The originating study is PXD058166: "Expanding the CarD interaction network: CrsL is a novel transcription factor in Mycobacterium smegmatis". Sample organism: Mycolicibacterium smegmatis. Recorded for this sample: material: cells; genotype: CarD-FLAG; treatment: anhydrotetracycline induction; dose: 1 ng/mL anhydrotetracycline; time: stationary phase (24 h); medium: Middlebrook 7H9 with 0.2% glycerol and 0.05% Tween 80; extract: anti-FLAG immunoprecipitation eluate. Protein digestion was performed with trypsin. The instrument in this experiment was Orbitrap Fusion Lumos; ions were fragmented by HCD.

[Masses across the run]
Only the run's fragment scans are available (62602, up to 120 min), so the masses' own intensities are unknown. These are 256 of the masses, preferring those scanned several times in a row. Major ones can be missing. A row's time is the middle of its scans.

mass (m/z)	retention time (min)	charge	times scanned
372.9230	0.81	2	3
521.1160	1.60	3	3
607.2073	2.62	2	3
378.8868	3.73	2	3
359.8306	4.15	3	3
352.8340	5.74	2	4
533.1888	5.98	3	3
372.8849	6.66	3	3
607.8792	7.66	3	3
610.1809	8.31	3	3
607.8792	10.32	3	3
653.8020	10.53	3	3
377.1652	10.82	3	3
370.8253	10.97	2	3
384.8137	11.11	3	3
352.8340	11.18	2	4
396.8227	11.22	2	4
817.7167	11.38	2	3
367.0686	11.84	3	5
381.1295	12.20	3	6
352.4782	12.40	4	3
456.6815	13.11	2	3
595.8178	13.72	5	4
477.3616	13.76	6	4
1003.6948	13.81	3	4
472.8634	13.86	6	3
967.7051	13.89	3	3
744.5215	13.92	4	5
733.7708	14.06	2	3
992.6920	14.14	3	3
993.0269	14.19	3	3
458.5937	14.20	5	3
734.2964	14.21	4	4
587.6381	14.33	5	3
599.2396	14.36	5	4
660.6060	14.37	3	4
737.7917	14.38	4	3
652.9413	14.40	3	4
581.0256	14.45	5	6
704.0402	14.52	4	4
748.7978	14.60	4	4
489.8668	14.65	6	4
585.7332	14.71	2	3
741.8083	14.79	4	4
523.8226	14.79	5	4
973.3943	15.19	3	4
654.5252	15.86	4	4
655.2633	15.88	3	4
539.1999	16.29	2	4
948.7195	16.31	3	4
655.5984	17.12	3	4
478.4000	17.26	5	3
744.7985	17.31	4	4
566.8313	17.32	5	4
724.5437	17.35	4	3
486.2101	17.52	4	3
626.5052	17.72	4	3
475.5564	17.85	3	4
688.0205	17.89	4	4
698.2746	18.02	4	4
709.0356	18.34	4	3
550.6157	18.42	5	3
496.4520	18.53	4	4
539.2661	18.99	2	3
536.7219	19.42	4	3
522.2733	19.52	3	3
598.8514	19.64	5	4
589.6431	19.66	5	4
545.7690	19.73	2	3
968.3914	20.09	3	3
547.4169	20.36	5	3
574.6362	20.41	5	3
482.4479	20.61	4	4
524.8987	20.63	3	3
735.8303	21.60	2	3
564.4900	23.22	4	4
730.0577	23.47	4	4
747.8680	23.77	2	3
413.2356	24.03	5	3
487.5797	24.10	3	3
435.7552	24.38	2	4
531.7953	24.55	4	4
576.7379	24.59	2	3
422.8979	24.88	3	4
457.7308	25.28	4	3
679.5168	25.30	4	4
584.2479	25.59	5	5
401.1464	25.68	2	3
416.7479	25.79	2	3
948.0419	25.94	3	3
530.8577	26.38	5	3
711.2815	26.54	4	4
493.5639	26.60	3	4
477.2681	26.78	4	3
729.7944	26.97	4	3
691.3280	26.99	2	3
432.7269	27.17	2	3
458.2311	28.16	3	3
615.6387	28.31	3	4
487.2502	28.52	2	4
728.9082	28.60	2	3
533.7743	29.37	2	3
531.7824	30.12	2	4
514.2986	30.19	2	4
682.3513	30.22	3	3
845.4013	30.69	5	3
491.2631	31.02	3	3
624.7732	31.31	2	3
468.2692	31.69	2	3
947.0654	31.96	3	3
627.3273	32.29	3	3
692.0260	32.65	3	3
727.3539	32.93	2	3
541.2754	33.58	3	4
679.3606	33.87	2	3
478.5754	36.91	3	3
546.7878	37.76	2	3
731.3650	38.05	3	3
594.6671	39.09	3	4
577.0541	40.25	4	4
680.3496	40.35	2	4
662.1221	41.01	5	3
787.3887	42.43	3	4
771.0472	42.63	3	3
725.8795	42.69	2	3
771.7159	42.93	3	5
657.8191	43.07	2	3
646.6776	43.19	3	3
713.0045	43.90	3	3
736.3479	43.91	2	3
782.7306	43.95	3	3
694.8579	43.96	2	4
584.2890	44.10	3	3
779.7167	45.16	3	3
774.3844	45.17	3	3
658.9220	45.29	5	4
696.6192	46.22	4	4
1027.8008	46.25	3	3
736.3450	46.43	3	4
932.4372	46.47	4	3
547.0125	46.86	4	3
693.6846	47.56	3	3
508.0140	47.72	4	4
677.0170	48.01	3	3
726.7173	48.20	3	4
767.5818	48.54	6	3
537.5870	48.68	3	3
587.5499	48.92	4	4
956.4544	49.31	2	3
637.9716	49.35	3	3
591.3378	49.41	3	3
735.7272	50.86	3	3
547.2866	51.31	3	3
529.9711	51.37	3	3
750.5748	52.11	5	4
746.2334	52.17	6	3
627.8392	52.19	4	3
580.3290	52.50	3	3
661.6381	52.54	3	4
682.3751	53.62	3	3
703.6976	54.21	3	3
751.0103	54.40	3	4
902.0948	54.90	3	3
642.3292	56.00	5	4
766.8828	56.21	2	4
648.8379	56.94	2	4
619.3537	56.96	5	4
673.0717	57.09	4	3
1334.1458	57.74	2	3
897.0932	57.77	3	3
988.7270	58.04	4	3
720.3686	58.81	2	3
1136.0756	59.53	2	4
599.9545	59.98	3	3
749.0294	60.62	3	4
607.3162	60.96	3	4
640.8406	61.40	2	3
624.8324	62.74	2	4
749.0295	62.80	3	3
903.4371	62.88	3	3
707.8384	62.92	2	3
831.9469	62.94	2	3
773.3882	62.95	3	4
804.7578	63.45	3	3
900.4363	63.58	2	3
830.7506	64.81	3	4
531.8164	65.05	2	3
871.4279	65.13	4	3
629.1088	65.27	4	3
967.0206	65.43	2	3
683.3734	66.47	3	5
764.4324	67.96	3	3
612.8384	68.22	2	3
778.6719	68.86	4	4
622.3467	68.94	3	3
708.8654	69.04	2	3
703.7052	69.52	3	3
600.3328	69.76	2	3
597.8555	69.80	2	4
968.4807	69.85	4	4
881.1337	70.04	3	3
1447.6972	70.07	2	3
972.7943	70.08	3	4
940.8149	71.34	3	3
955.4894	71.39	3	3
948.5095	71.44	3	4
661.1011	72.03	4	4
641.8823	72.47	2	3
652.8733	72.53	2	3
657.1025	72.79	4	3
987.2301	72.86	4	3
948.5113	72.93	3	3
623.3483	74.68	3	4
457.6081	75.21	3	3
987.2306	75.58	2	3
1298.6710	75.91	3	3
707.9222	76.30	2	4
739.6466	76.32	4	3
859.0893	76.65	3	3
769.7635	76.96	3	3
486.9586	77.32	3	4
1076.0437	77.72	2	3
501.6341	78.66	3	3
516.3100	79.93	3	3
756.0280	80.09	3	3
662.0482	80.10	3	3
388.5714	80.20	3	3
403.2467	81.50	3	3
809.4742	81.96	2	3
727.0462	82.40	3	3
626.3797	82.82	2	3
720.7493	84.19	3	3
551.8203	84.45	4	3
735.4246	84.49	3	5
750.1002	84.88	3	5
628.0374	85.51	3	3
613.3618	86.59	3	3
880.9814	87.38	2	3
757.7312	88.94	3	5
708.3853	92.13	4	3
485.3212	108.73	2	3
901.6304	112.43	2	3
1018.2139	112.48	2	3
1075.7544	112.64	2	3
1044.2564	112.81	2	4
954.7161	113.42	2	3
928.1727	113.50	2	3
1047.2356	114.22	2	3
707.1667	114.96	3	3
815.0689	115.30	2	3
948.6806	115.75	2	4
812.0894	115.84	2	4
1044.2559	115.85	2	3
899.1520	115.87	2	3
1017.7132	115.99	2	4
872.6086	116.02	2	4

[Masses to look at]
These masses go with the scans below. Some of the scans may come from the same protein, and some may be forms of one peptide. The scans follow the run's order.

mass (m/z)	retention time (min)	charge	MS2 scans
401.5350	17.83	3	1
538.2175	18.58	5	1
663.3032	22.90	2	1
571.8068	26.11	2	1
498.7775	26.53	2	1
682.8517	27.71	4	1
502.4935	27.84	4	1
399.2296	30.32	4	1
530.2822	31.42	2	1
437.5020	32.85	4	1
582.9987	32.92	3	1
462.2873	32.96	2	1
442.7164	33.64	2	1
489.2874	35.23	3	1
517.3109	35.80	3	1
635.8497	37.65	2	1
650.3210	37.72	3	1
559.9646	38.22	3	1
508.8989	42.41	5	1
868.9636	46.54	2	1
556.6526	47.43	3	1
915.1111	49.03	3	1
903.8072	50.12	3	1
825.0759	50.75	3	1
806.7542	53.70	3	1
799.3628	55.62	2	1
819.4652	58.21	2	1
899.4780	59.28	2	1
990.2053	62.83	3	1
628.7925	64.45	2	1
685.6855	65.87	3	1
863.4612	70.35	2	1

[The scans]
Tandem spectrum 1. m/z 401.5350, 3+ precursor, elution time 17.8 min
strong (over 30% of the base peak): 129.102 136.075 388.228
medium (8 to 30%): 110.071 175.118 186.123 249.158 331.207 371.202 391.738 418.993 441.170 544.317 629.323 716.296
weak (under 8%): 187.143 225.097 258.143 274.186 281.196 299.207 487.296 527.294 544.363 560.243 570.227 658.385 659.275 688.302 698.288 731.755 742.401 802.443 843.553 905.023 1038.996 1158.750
Leading candidate: SEHSFAGVGGVR - 99%
From: Monoacylglycerol lipase (MSMEG_0220, A0QNZ7)
Fragment matches:
| m/z | ion |
|---|---|
| 110.071 | immonium H |
| 175.118 | y1 |
| 225.097 | int. HS |
| 274.186 | y2 |
| 331.207 | y3 |
| 371.202 | y4-NH3 |
| 388.228 | y4 |
| 441.170 | b4 |
| 487.296 | y5 |
| 527.294 | y6-NH3 |
| 544.317 | y6 |
| 570.227 | b5-H2O |
| 659.275 | b6 |
| 688.302 | a7 |
| 698.288 | b7-H2O |
| 716.296 | b7 |

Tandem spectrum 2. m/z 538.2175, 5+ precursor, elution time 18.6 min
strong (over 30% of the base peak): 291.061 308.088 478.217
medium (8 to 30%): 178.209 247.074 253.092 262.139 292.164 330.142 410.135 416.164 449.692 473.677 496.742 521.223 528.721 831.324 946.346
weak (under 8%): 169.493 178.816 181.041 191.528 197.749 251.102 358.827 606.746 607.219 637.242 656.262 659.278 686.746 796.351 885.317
Leading candidate: no reliable match

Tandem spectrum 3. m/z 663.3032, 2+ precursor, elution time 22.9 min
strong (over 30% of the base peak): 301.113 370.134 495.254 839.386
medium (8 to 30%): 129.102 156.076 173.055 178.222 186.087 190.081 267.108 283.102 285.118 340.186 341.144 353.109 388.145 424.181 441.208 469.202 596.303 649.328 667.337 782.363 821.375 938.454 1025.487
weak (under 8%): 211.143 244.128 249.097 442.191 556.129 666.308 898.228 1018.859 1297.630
Leading candidate: DGQSVGDATPIEH - 99%
From: Membrane protein (MSMEG_3144, A0QX21)
Fragment matches:
| m/z | ion |
|---|---|
| 156.076 | y1 |
| 173.055 | b2 |
| 186.087 | int. GQ |
| 211.143 | int. PI |
| 244.128 | int. SVG |
| 267.108 | y2-H2O |
| 283.102 | b3-H2O |
| 285.118 | y2 |
| 301.113 | b3 |
| 340.186 | int. PIE |
| 370.134 | b4-H2O |
| 388.145 | b4 |
| 469.202 | b5-H2O |
| 495.254 | y4 |
| 596.303 | y5 |
| 649.328 | y6-H2O |
| 667.337 | y6 |
| 782.363 | y7 |
| 821.375 | y8-H2O |
| 839.386 | y8 |
| 938.454 | y9 |
| 1025.487 | y10 |

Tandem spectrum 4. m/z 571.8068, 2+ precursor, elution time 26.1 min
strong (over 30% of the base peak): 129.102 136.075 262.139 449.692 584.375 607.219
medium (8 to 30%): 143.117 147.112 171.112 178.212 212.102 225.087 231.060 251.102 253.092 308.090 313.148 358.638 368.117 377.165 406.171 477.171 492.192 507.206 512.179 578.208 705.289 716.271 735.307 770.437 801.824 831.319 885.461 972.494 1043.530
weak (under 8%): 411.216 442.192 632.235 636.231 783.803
Leading candidate: VASDGEPLNLK - 99%
From: Uncharacterized oxidoreductase MSMEG_1603/MSMEI_1564 (MSMEG_1603, A0QSU4)
Fragment matches:
| m/z | ion |
|---|---|
| 129.102 | y1-H2O |
| 143.117 | a2 |
| 147.112 | y1 |
| 171.112 | b2 |
| 584.375 | y5 |
| 770.437 | y7 |
| 885.461 | y8 |
| 972.494 | y9 |
| 1043.530 | y10 |

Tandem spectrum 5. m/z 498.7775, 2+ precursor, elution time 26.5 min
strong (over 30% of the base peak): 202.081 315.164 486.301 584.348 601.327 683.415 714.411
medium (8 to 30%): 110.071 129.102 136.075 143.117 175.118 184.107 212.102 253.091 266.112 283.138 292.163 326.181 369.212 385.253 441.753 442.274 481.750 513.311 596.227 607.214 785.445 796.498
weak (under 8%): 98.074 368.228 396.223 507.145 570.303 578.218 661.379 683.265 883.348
Leading candidate: NPAIDTPLR - 99%
From: Membrane protein (MSMEG_3144, A0QX21)
Fragment matches:
| m/z | ion |
|---|---|
| 175.118 | y1 |
| 184.107 | a2 |
| 212.102 | b2 |
| 266.112 | b3-NH3 |
| 283.138 | b3 |
| 292.163 | y5-H2O 2+ |
| 368.228 | y3-NH3 |
| 385.253 | y3 |
| 396.223 | b4 |
| 441.753 | y8 2+ |
| 486.301 | y4 |
| 601.327 | y5 |
| 714.411 | y6 |
| 785.445 | y7 |
Looks chimeric with: SNLVAAGPIR (2+, m/z 499.29): b2 202.081, b3 315.164, y4 442.274, y5 513.311, y6 584.348, y7 683.415, y8 796.498

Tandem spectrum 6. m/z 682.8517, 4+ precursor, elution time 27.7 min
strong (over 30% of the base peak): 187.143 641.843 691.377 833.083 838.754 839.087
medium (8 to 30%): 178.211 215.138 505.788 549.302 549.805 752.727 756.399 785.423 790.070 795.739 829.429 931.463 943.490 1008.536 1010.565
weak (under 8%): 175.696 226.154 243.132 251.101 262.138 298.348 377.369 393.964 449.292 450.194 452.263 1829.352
Leading candidate: TLEENQKVEFEVGQSPKGPQATGVR - 90%
From: Probable cold shock protein A (cspA, A0R5E1)
Fragment matches:
| m/z | ion |
|---|---|
| 187.143 | a2 |
| 215.138 | b2 |
| 226.154 | int. PK |
| 243.132 | int. LE |
| 505.788 | y10 2+ |
| 549.302 | y11 2+ |
| 549.805 | y11 2+ isotope |
| 641.843 | y13 2+ |
| 691.377 | y14 2+ |
| 752.727 | y21 3+ |
| 785.423 | y8 |
| 795.739 | y22 3+ |
| 829.429 | y16 2+ |
| 838.754 | y23 3+ |
| 839.087 | y23 3+ isotope |
| 943.490 | y18 2+ |
| 1010.565 | y10 |

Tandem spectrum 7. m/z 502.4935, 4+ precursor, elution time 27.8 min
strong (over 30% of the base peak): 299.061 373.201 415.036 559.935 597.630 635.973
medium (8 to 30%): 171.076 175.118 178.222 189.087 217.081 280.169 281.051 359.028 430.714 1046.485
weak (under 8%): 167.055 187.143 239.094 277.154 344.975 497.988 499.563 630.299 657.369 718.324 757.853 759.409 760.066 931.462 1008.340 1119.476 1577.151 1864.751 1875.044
Leading candidate: TDLFLRNDGDDADRVER - 90%
From: Transferase (MSMEG_0422, A0QPJ7)
Fragment matches:
| m/z | ion |
|---|---|
| 175.118 | y1 |
| 189.087 | a2 |
| 217.081 | b2 |
| 280.169 | y4 2+ |
| 373.201 | y6 2+ |
| 430.714 | y7 2+ |
| 497.988 | p-H2O 4+ |
| 559.935 | y14 3+ |
| 597.630 | y15 3+ |
| 635.973 | y16 3+ |

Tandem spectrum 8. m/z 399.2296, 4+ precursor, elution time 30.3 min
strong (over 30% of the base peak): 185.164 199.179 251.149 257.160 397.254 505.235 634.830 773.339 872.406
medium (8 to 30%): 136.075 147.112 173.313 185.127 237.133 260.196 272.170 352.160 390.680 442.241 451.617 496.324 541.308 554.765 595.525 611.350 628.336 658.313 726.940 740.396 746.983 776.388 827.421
Leading candidate: LLVDRVASEDVHLK - 99%
From: Monoacylglycerol lipase (MSMEG_0220, A0QNZ7)
Fragment matches:
| m/z | ion |
|---|---|
| 147.112 | y1 |
| 199.179 | a2 |
| 260.196 | y2 |
| 352.160 | int. DVH |
| 397.254 | y3 |
| 442.241 | int. DRVA |
| 496.324 | y4 |
| 611.350 | y5 |
| 634.830 | y11 2+ |
| 740.396 | y6 |
| 827.421 | y7 |

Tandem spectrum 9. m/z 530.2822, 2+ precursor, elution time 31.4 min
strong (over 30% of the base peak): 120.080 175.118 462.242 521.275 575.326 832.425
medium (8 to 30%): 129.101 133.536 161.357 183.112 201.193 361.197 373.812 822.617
Leading candidate: QVEQLTWR - 95%
From: Undecaprenyl-diphosphatase (uppP, A0QZY5)
Fragment matches:
| m/z | ion |
|---|---|
| 175.118 | y1 |
| 361.197 | y2 |
| 462.242 | y3 |
| 521.275 | p-H2O 2+ |
| 575.326 | y4 |
| 832.425 | y6 |

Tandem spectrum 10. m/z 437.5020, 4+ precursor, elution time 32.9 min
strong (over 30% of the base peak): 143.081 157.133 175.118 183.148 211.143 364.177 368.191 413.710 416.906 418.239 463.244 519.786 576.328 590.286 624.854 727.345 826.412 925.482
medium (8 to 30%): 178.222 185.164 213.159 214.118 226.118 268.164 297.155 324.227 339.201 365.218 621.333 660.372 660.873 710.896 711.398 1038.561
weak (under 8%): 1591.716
Leading candidate: AAALTAPLLVVHGDKDR - 99%
From: Monoacylglycerol lipase (MSMEG_0220, A0QNZ7)
Fragment matches:
| m/z | ion |
|---|---|
| 143.081 | b2 |
| 175.118 | y1 |
| 183.148 | int. PL-CO |
| 185.164 | int. LV-CO |
| 211.143 | int. PL |
| 213.159 | int. LV |
| 214.118 | b3 |
| 324.227 | int. PLL |
| 364.177 | y6 2+ |
| 413.710 | y7 2+ |
| 416.906 | y11 3+ |
| 418.239 | y3 |
| 463.244 | y8 2+ |
| 519.786 | y9 2+ |
| 576.328 | y10 2+ |
| 590.286 | y5 |
| 624.854 | y11 2+ |
| 660.372 | y12 2+ |
| 660.873 | y12 2+ isotope |
| 710.896 | y13 2+ |
| 711.398 | y13 2+ isotope |
| 727.345 | y6 |
| 826.412 | y7 |
| 925.482 | y8 |
| 1038.561 | y9 |

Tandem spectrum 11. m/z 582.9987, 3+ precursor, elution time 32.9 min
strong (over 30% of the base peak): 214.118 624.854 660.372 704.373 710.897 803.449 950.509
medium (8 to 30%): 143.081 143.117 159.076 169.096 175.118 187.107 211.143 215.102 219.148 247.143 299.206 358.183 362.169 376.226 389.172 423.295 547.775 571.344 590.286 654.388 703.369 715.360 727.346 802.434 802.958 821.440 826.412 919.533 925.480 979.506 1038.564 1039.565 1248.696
The same neutral mass as scan 10, in a different charge state and at about the same time. Recurring here: that scan's y5, y6, y7, y8, y9, y11 2+, y12 2+ and y13 2+.
Leading candidate: AAALTAPLLVVHGDKDR - 99%
From: Monoacylglycerol lipase (MSMEG_0220, A0QNZ7)
Fragment matches:
| m/z | ion |
|---|---|
| 143.081 | b2 |
| 169.096 | int. AP |
| 175.118 | y1 |
| 211.143 | int. PL |
| 214.118 | b3 |
| 423.295 | int. PLLV |
| 590.286 | y5 |
| 624.854 | y11 2+ |
| 660.372 | y12 2+ |
| 710.897 | y13 2+ |
| 727.346 | y6 |
| 802.958 | y15 2+ |
| 826.412 | y7 |
| 925.480 | y8 |
| 1038.564 | y9 |
| 1039.565 | y9 isotope |
| 1248.696 | y11 |

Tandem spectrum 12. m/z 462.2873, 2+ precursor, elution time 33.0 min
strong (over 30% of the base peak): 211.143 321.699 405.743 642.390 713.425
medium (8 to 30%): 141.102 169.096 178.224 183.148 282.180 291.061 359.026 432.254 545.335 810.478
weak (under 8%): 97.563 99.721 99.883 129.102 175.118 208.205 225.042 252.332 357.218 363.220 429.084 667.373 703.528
Leading candidate: IPAPIGLSR - 99%
From: Cytochrome D ubiquinol oxidase, subunit II (cydB, A0QXA7)
Fragment matches:
| m/z | ion |
|---|---|
| 141.102 | int. PA-CO |
| 169.096 | int. PA |
| 175.118 | y1 |
| 183.148 | a2 |
| 211.143 | b2 |
| 282.180 | b3 |
| 321.699 | y6 2+ |
| 357.218 | y7 2+ |
| 405.743 | y8 2+ |
| 432.254 | y4 |
| 545.335 | y5 |
| 642.390 | y6 |
| 713.425 | y7 |
| 810.478 | y8 |

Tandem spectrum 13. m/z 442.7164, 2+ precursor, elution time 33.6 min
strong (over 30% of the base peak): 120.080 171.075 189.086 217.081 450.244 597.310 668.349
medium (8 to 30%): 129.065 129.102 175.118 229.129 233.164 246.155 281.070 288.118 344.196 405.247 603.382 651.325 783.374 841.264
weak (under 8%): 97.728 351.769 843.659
Leading candidate: TDAFGFAR - 99%
From: Cytochrome D ubiquinol oxidase, subunit II (cydB, A0QXA7)
Fragment matches:
| m/z | ion |
|---|---|
| 120.080 | immonium F |
| 175.118 | y1 |
| 189.086 | a2 |
| 217.081 | b2 |
| 229.129 | y2-NH3 |
| 246.155 | y2 |
| 288.118 | b3 |
| 450.244 | y4 |
| 597.310 | y5 |
| 651.325 | y6-NH3 |
| 668.349 | y6 |
| 783.374 | y7 |

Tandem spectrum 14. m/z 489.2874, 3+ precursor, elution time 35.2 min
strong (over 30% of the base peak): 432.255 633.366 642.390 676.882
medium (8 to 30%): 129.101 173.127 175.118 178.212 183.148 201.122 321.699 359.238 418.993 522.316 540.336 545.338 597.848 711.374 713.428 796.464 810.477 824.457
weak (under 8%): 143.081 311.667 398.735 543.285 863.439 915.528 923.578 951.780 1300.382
Compared with scan 12, this peptide measures about 542.28 Da heavier. The peaks in common include scan 12's y1, y4, y5, y6, y6 2+, y7 and y8. Shifted by that mass, divided by the ion's charge: that scan's b3 to 824.457 (b8 here), y8 2+ to 676.882 (y13 2+ here).
Leading candidate: ISADRIPAPIGLSR - 99%
From: Cytochrome D ubiquinol oxidase, subunit II (cydB, A0QXA7)
Fragment matches:
| m/z | ion |
|---|---|
| 173.127 | a2 |
| 175.118 | y1 |
| 201.122 | b2 |
| 321.699 | y6 2+ |
| 432.255 | y4 |
| 540.336 | y10 2+ |
| 543.285 | b5 |
| 545.338 | y5 |
| 597.848 | y11 2+ |
| 633.366 | y12 2+ |
| 642.390 | y6 |
| 676.882 | y13 2+ |
| 713.428 | y7 |
| 796.464 | a8 |
| 810.477 | y8 |
| 824.457 | b8 |

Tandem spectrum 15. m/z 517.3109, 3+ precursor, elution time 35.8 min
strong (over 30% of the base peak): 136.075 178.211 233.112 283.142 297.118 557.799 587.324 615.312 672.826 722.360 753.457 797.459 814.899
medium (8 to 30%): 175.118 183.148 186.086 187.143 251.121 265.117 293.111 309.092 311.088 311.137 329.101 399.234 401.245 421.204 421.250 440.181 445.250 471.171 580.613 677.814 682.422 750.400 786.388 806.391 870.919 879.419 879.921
Leading candidate: KINVNLAPLAAAQAR - 90%
From: 4-hydroxy-tetrahydrodipicolinate synthase (dapA, I7G0H6)
Fragment matches:
| m/z | ion |
|---|---|
| 175.118 | y1 |
| 399.234 | y8 2+ |
| 445.250 | y4 |
| 587.324 | y6 |
| 682.422 | b6 |
| 753.457 | b7 |
| 797.459 | y8 |

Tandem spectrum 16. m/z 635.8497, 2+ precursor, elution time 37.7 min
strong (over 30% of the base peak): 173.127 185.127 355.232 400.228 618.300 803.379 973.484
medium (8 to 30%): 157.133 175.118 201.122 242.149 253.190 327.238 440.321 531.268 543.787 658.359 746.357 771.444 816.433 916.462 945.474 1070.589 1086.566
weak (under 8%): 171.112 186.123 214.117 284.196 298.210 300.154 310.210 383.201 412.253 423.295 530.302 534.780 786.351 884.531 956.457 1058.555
Leading candidate: ALIGLGQSMPQR - 99%
From: Monoacylglycerol lipase (MSMEG_0220, A0QNZ7)
Fragment matches:
| m/z | ion |
|---|---|
| 157.133 | a2 |
| 171.112 | int. IG |
| 175.118 | y1 |
| 185.127 | b2 |
| 284.196 | int. LIG |
| 298.210 | b3 |
| 327.238 | a4 |
| 355.232 | b4 |
| 383.201 | y3-NH3 |
| 400.228 | y3 |
| 531.268 | y4 |
| 534.780 | y10-H2O 2+ |
| 543.787 | y10 2+ |
| 618.300 | y5 |
| 746.357 | y6 |
| 786.351 | y7-NH3 |
| 803.379 | y7 |
| 916.462 | y8 |
| 956.457 | y9-NH3 |
| 973.484 | y9 |
| 1086.566 | y10 |
Looks chimeric with: TVGELIQNQIR (2+, m/z 635.86): b2 201.122, y4 530.302, y5 658.359, y6 771.444, y7 884.531, y9 1070.589

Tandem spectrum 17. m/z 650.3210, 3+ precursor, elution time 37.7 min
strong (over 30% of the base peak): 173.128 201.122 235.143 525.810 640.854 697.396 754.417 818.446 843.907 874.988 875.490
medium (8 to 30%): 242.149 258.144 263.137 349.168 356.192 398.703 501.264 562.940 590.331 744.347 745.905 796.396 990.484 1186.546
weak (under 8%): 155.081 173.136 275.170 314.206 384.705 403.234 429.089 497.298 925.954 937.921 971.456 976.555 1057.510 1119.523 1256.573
Leading candidate: VYPGLYHEVFNEPEQK - 90%
From: Monoacylglycerol lipase (MSMEG_0220, A0QNZ7)
Fragment matches:
| m/z | ion |
|---|---|
| 235.143 | a2 |
| 258.144 | y2-NH3 |
| 263.137 | b2 |
| 275.170 | y2 |
| 501.264 | y4 |
| 562.940 | y14 3+ |
| 744.347 | y6 |
| 843.907 | y14 2+ |
| 990.484 | y8 |
| 1119.523 | y9 |
| 1256.573 | y10 |

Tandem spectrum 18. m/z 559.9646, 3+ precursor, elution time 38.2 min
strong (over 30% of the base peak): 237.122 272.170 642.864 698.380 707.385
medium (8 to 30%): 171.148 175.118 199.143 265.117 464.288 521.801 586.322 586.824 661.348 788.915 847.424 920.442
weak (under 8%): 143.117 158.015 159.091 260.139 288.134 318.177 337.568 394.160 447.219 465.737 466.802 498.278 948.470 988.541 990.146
Leading candidate: TYELEDVTIVPSRR - 99%
From: Uncharacterized oxidoreductase MSMEG_1603/MSMEI_1564 (MSMEG_1603, A0QSU4)
Fragment matches:
| m/z | ion |
|---|---|
| 175.118 | y1 |
| 237.122 | a2 |
| 265.117 | b2 |
| 394.160 | b3 |
| 464.288 | y8 2+ |
| 498.278 | y4-NH3 |
| 521.801 | y9 2+ |
| 586.322 | y10 2+ |
| 642.864 | y11 2+ |
| 698.380 | y12-H2O 2+ |
| 707.385 | y12 2+ |
| 788.915 | y13 2+ |

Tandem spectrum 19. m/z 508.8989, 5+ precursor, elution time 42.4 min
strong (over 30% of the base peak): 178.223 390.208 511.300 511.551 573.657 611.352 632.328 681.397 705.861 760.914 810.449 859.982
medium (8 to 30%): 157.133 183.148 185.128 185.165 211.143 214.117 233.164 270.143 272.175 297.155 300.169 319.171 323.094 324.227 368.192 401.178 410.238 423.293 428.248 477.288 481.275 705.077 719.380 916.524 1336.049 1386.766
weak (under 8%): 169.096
Relative to scan 10, this peptide measures about 793.48 Da heavier. Shared peaks include that scan's b3. Shifted by that mass, divided by the ion's charge: scan 10's y6 2+ to 760.914 (y14 2+ here), y7 2+ to 810.449 (y15 2+ here), y8 2+ to 859.982 (y16 2+ here), y9 2+ to 916.524 (y17 2+ here), y11 3+ to 681.397 (y19 3+ here).
Leading candidate: AAALTAPLLVVHGDKDRLIPVAGSR - 90%
From: Monoacylglycerol lipase (MSMEG_0220, A0QNZ7)
Fragment matches:
| m/z | ion |
|---|---|
| 157.133 | int. AL-CO |
| 169.096 | int. AP |
| 183.148 | int. PL-CO |
| 185.128 | int. AL |
| 211.143 | int. PL |
| 214.117 | b3 |
| 270.143 | int. TAP |
| 319.171 | y3 |
| 324.227 | int. PLL |
| 390.208 | y4 |
| 410.238 | b5-H2O |
| 423.293 | int. PLLV |
| 428.248 | b5 |
| 481.275 | b6-H2O |
| 573.657 | y16 3+ |
| 611.352 | y17 3+ |
| 681.397 | y19 3+ |
| 705.077 | y20 3+ |
| 760.914 | y14 2+ |
| 810.449 | y15 2+ |
| 859.982 | y16 2+ |
| 916.524 | y17 2+ |

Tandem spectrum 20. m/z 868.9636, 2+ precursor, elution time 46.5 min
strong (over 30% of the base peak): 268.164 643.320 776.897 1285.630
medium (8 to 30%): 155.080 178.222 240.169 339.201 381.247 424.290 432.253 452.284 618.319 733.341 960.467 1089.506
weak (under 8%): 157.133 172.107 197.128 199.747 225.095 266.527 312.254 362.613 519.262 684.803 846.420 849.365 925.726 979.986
Leading candidate: LAPGIPVENLDADAVSR - 99%
From: Monoacylglycerol lipase (MSMEG_0220, A0QNZ7)
Fragment matches:
| m/z | ion |
|---|---|
| 155.080 | int. PG |
| 157.133 | a2 |
| 197.128 | int. PV |
| 268.164 | int. PGI |
| 339.201 | b4 |
| 424.290 | a5 |
| 432.253 | y4 |
| 452.284 | b5 |
| 618.319 | y6 |
| 643.320 | y12 2+ |
| 733.341 | y7 |
| 776.897 | y15 2+ |
| 846.420 | y8 |
| 960.467 | y9 |
| 1089.506 | y10 |
| 1285.630 | y12 |

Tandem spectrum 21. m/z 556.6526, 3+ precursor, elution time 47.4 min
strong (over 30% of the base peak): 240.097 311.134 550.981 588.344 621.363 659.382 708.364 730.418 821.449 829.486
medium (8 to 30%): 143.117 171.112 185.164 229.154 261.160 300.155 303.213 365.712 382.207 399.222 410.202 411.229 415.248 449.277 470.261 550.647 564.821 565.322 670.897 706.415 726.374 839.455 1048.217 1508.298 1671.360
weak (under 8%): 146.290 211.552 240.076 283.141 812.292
Leading candidate: QQAVIDALVAAGIDRK - 99%
From: LpqG protein (MSMEG_6109, A0R592)
Fragment matches:
| m/z | ion |
|---|---|
| 143.117 | int. AV-CO |
| 171.112 | int. AV |
| 240.097 | b2-NH3 |
| 300.155 | int. IDA |
| 303.213 | y2 |
| 311.134 | b3-NH3 |
| 365.712 | y7 2+ |
| 399.222 | int. AVID |
| 410.202 | b4-NH3 |
| 415.248 | y8 2+ |
| 550.647 | p-H2O 3+ |
| 550.981 | p-H2O 3+ isotope |
| 564.821 | y11 2+ |
| 565.322 | y11 2+ isotope |
| 588.344 | y5 |
| 621.363 | y12 2+ |
| 659.382 | y6 |
| 670.897 | y13 2+ |
| 706.415 | y14 2+ |
| 708.364 | b7-H2O |
| 726.374 | b7 |
| 730.418 | y7 |
| 821.449 | b8-H2O |
| 829.486 | y8 |
| 839.455 | b8 |

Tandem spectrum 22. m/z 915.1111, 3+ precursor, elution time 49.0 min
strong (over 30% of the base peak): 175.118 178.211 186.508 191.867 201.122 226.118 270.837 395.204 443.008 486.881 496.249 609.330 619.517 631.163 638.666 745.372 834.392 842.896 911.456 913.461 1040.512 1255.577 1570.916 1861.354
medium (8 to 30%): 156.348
Leading candidate: DISTTQVSVQPQFGTDGASNTITGYR - 90%
From: LpqG protein (MSMEG_6109, A0R592)
Fragment matches:
| m/z | ion |
|---|---|
| 175.118 | y1 |
| 201.122 | a2 |
| 226.118 | int. QP |
| 395.204 | y3 |
| 496.249 | y4 |
| 609.330 | y5 |
| 745.372 | b7 |
| 834.392 | y16-NH3 2+ |
| 842.896 | y16 2+ |
| 911.456 | y8 |
| 913.461 | b9-H2O |
| 1040.512 | y20-H2O 2+ |
| 1255.577 | y12 |

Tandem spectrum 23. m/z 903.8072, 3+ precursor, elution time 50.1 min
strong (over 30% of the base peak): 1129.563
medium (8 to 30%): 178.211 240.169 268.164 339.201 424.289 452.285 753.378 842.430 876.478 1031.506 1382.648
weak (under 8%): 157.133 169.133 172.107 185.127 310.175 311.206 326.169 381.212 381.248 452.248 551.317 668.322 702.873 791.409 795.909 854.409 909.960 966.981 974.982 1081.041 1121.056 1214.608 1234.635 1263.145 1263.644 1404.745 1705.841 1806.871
Compared with scan 20, the neutral mass is about 972.49 Da heavier. Shared peaks include that scan's b4 and b5. Moved by the same mass, divided by the ion's charge: that scan's y4 to 1404.745 (y13 here), y7 to 1705.841 (y16 here), y12 2+ to 1129.563 (y21 2+ here), y15 2+ to 1263.145 (y24 2+ here).
Leading candidate: LAPGIPVENLDADAVSRDPEVVAAYK - 99%
From: Monoacylglycerol lipase (MSMEG_0220, A0QNZ7)
Fragment matches:
| m/z | ion |
|---|---|
| 157.133 | a2 |
| 185.127 | b2 |
| 268.164 | int. PGI |
| 310.175 | y2 |
| 311.206 | a4 |
| 326.169 | int. PVE |
| 339.201 | b4 |
| 381.212 | y3 |
| 424.289 | a5 |
| 452.248 | y4 |
| 452.285 | b5 |
| 551.317 | y5 |
| 668.322 | int. PVENLD |
| 702.873 | y13 2+ |
| 795.909 | y15 2+ |
| 842.430 | y24 3+ |
| 876.478 | y8 |
| 909.960 | y17 2+ |
| 966.981 | y18 2+ |
| 1031.506 | y19 2+ |
| 1081.041 | y20 2+ |
| 1129.563 | y21 2+ |
| 1214.608 | y23 2+ |
| 1234.635 | y11 |
| 1263.145 | y24 2+ |
| 1263.644 | y24 2+ isotope |
| 1404.745 | y13 |
| 1705.841 | y16 |

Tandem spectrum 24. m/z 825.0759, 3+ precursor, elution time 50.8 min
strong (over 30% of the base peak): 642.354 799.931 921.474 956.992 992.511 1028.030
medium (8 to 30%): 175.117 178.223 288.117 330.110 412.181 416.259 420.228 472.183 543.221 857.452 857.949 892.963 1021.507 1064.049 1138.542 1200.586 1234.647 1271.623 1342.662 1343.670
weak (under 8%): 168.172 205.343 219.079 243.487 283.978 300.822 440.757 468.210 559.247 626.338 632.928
Leading candidate: MSEAAAAGADSLFPAGLRDPEGLAR - 99%
From: Transferase (MSMEG_0422, A0QPJ7)
Fragment matches:
| m/z | ion |
|---|---|
| 175.117 | y1 |
| 219.079 | b2 |
| 288.117 | int. SEA |
| 330.110 | b3-H2O |
| 416.259 | y4 |
| 472.183 | b5-H2O |
| 543.221 | b6-H2O |
| 626.338 | y12 2+ |
| 642.354 | y6 |
| 799.931 | y15 2+ |
| 857.452 | y16 2+ |
| 857.949 | y16 2+ isotope |
| 892.963 | y17 2+ |
| 921.474 | y18 2+ |
| 956.992 | y19 2+ |
| 992.511 | y20 2+ |
| 1028.030 | y21 2+ |
| 1234.647 | y12-NH3 |

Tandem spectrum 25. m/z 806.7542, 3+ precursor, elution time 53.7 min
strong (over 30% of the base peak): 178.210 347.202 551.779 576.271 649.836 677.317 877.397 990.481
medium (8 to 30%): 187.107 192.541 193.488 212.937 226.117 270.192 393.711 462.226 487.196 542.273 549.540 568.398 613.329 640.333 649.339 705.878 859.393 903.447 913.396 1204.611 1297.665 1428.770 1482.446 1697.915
Leading candidate: IRDLDTASQTLTLIAETGGDATR - 90%
From: LpqG protein (MSMEG_6109, A0R592)
Fragment matches:
| m/z | ion |
|---|---|
| 270.192 | b2 |
| 347.202 | y3 |
| 462.226 | y4 |
| 542.273 | b10-H2O 2+ |
| 576.271 | y6 |
| 613.329 | b5 |
| 649.339 | b12-H2O 2+ |
| 649.836 | b12-NH3 2+ |
| 677.317 | y7 |
| 705.878 | b13-H2O 2+ |
| 859.393 | y9-H2O |
| 877.397 | y9 |
| 990.481 | y10 |
| 1204.611 | y12 |
| 1297.665 | b12-H2O |
| 1428.770 | b13 |

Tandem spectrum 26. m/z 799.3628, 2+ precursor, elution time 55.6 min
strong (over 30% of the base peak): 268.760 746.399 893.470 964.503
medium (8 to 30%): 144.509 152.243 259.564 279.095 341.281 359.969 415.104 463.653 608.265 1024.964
Leading candidate: SDGENMAFEDLLTR - 60%; none of these - 40%
From: Transferase (MSMEG_0422, A0QPJ7), if the peptide is right
Fragment matches:
| m/z | ion |
|---|---|
| 746.399 | y6 |
| 893.470 | y7 |
| 964.503 | y8 |

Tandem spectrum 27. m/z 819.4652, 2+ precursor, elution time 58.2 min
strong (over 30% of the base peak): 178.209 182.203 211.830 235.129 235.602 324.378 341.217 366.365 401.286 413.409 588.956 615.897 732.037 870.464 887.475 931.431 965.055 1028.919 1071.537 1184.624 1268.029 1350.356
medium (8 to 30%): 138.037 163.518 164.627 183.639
Leading candidate: VLQLLNSPDAADILR - 90%
From: Magnesium transporter MgtE (mgtE, A0R5Q0)
Fragment matches:
| m/z | ion |
|---|---|
| 341.217 | b3 |
| 401.286 | y3 |
| 870.464 | y8 |
| 1071.537 | y10 |
| 1184.624 | y11 |

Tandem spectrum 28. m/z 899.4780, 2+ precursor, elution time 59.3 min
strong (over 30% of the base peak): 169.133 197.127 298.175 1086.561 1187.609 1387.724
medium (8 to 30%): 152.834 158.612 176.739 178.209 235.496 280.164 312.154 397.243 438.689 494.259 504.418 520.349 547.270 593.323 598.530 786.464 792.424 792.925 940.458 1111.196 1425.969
Leading candidate: DVPVTVTPLTDIEEAAK - 90%
From: Magnesium transporter MgtE (mgtE, A0R5Q0)
Fragment matches:
| m/z | ion |
|---|---|
| 169.133 | int. VP-CO |
| 197.127 | int. VP |
| 280.164 | int. PVT-H2O |
| 298.175 | int. PVT |
| 312.154 | b3 |
| 397.243 | int. VPVT |
| 494.259 | b5-H2O |
| 547.270 | y5 |
| 593.323 | b6-H2O |
| 792.424 | y15 2+ |
| 792.925 | y15 2+ isotope |
| 1086.561 | y10 |
| 1187.609 | y11 |
| 1387.724 | y13 |

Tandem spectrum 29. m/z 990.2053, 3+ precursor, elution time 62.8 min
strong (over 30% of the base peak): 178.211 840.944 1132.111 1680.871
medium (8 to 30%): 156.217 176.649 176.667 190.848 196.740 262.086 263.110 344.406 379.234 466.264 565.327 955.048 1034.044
Leading candidate: FTSAVSLPVSVTVPPEDTDKAALAALGVGR - 60%; none of these - 40%
From: Transferase (MSMEG_0422, A0QPJ7), if the peptide is right
Fragment matches:
| m/z | ion |
|---|---|
| 840.944 | y17 2+ |
| 1034.044 | y21 2+ |
| 1132.111 | y23 2+ |
| 1680.871 | y17 |

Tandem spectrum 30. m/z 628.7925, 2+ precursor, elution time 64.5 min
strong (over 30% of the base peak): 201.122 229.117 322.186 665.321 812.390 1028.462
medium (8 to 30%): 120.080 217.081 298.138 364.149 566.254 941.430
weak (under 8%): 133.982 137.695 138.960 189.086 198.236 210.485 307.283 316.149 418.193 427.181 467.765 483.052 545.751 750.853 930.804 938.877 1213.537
Leading candidate: DLSEFVEDFR - 99%
From: Monoacylglycerol lipase (MSMEG_0220, A0QNZ7)
Fragment matches:
| m/z | ion |
|---|---|
| 120.080 | immonium F |
| 189.086 | int. SE-CO |
| 201.122 | a2 |
| 217.081 | int. SE |
| 229.117 | b2 |
| 298.138 | b3-H2O |
| 316.149 | b3 |
| 322.186 | y2 |
| 364.149 | int. SEF |
| 427.181 | b4-H2O |
| 566.254 | y4 |
| 665.321 | y5 |
| 812.390 | y6 |
| 941.430 | y7 |
| 1028.462 | y8 |

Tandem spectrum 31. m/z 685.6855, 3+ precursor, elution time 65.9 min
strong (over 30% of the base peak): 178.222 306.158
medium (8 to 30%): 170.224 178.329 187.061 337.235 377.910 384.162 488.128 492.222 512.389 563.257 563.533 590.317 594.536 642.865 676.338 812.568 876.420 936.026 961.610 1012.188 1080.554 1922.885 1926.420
Leading candidate: LPQIPATTEEVEALAADMR - 90%
From: 4-hydroxy-tetrahydrodipicolinate synthase (dapA, I7G0H6)
Fragment matches:
| m/z | ion |
|---|---|
| 306.158 | y2 |
| 492.222 | y4 |
| 563.257 | y5 |
| 676.338 | y6 |
| 876.420 | y8 |
| 1080.554 | b10 |

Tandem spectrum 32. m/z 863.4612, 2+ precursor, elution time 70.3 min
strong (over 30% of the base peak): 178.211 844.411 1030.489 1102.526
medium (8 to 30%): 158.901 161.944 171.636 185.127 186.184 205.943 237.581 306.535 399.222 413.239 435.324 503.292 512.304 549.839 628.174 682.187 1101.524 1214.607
Leading candidate: ALLDVLAWPEDSVAAR - 90%
From: Magnesium transporter MgtE (mgtE, A0R5Q0)
Fragment matches:
| m/z | ion |
|---|---|
| 185.127 | b2 |
| 399.222 | int. DVLA |
| 413.239 | b4 |
| 503.292 | y5 |
| 512.304 | b5 |
| 844.411 | y8 |
| 1030.489 | y9 |
| 1101.524 | y10 |
| 1102.526 | y10 isotope |
| 1214.607 | y11 |

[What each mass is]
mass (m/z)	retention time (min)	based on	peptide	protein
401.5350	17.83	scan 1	SEHSFAGVGGVR	MSMEG_0220
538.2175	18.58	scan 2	no label	-
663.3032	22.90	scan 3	DGQSVGDATPIEH	Membrane protein (A0QX21)
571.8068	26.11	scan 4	VASDGEPLNLK	MSMEG_1603
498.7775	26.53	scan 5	NPAIDTPLR	Membrane protein (A0QX21)
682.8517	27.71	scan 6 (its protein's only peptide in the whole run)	TLEENQKVEFEVGQSPKGPQATGVR	cspA (rests on one peptide)
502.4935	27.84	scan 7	TDLFLRNDGDDADRVER	Transferase (A0QPJ7)
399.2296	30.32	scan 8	LLVDRVASEDVHLK	MSMEG_0220
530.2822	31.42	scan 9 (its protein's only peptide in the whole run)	QVEQLTWR	uppP (rests on one peptide)
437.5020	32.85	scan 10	AAALTAPLLVVHGDKDR	MSMEG_0220
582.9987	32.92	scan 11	AAALTAPLLVVHGDKDR	MSMEG_0220
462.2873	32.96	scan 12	IPAPIGLSR	cydB
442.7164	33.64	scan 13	TDAFGFAR	cydB
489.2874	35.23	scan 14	ISADRIPAPIGLSR	cydB
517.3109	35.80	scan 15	KINVNLAPLAAAQAR	dapA
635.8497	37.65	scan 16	ALIGLGQSMPQR	MSMEG_0220
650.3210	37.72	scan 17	VYPGLYHEVFNEPEQK	MSMEG_0220
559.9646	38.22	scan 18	TYELEDVTIVPSRR	MSMEG_1603
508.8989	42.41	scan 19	AAALTAPLLVVHGDKDRLIPVAGSR	MSMEG_0220
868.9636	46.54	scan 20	LAPGIPVENLDADAVSR	MSMEG_0220
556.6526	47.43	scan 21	QQAVIDALVAAGIDRK	LpqG protein (A0R592)
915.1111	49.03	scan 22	DISTTQVSVQPQFGTDGASNTITGYR	LpqG protein (A0R592)
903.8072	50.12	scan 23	LAPGIPVENLDADAVSRDPEVVAAYK	MSMEG_0220
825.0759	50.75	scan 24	MSEAAAAGADSLFPAGLRDPEGLAR	Transferase (A0QPJ7)
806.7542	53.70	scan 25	IRDLDTASQTLTLIAETGGDATR	LpqG protein (A0R592)
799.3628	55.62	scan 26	SDGENMAFEDLLTR (uncertain)	Transferase (A0QPJ7), if the peptide is right
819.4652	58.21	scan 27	VLQLLNSPDAADILR	mgtE
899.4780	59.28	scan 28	DVPVTVTPLTDIEEAAK	mgtE
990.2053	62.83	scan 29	FTSAVSLPVSVTVPPEDTDKAALAALGVGR (uncertain)	Transferase (A0QPJ7), if the peptide is right
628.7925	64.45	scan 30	DLSEFVEDFR	MSMEG_0220
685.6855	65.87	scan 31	LPQIPATTEEVEALAADMR	dapA
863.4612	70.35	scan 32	ALLDVLAWPEDSVAAR	mgtE

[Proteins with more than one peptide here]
- Scans 1, 8, 10, 11, 16, 17, 19, 20, 23 and 30: 9 peptides of Monoacylglycerol lipase (MSMEG_0220, A0QNZ7). These scans cover residues 7-18, 81-90, 158-183 and 200-266 of its 280 residues.
- Scans 3 and 5: 2 peptides of Membrane protein (MSMEG_3144, A0QX21). These scans cover residues 80-88 and 188-200 of its 200 residues.
- Scans 4 and 18: 2 peptides of Uncharacterized oxidoreductase MSMEG_1603/MSMEI_1564 (MSMEG_1603, A0QSU4). These scans cover residues 13-26 and 173-183 of its 375 residues.
- Scans 7 and 24: 2 peptides of Transferase (MSMEG_0422, A0QPJ7). These scans cover residues 157-173 and 178-202 of its 255 residues. Scans 26 and 29 may belong here too.
- Scans 12, 13 and 14: 3 peptides of Cytochrome D ubiquinol oxidase, subunit II (cydB, A0QXA7). These scans cover residues 199-206 and 334-347 of its 350 residues.
- Scans 15 and 31: 2 peptides of 4-hydroxy-tetrahydrodipicolinate synthase (dapA, I7G0H6). These scans cover residues 239-253 and 276-294 of its 300 residues.
- Scans 21, 22 and 25: 3 peptides of LpqG protein (MSMEG_6109, A0R592). These scans cover residues 84-125 and 134-156 of its 243 residues.
- Scans 27, 28 and 32: 3 peptides of Magnesium transporter MgtE (mgtE, A0R5Q0). These scans cover residues 86-100, 121-136 and 206-222 of its 456 residues.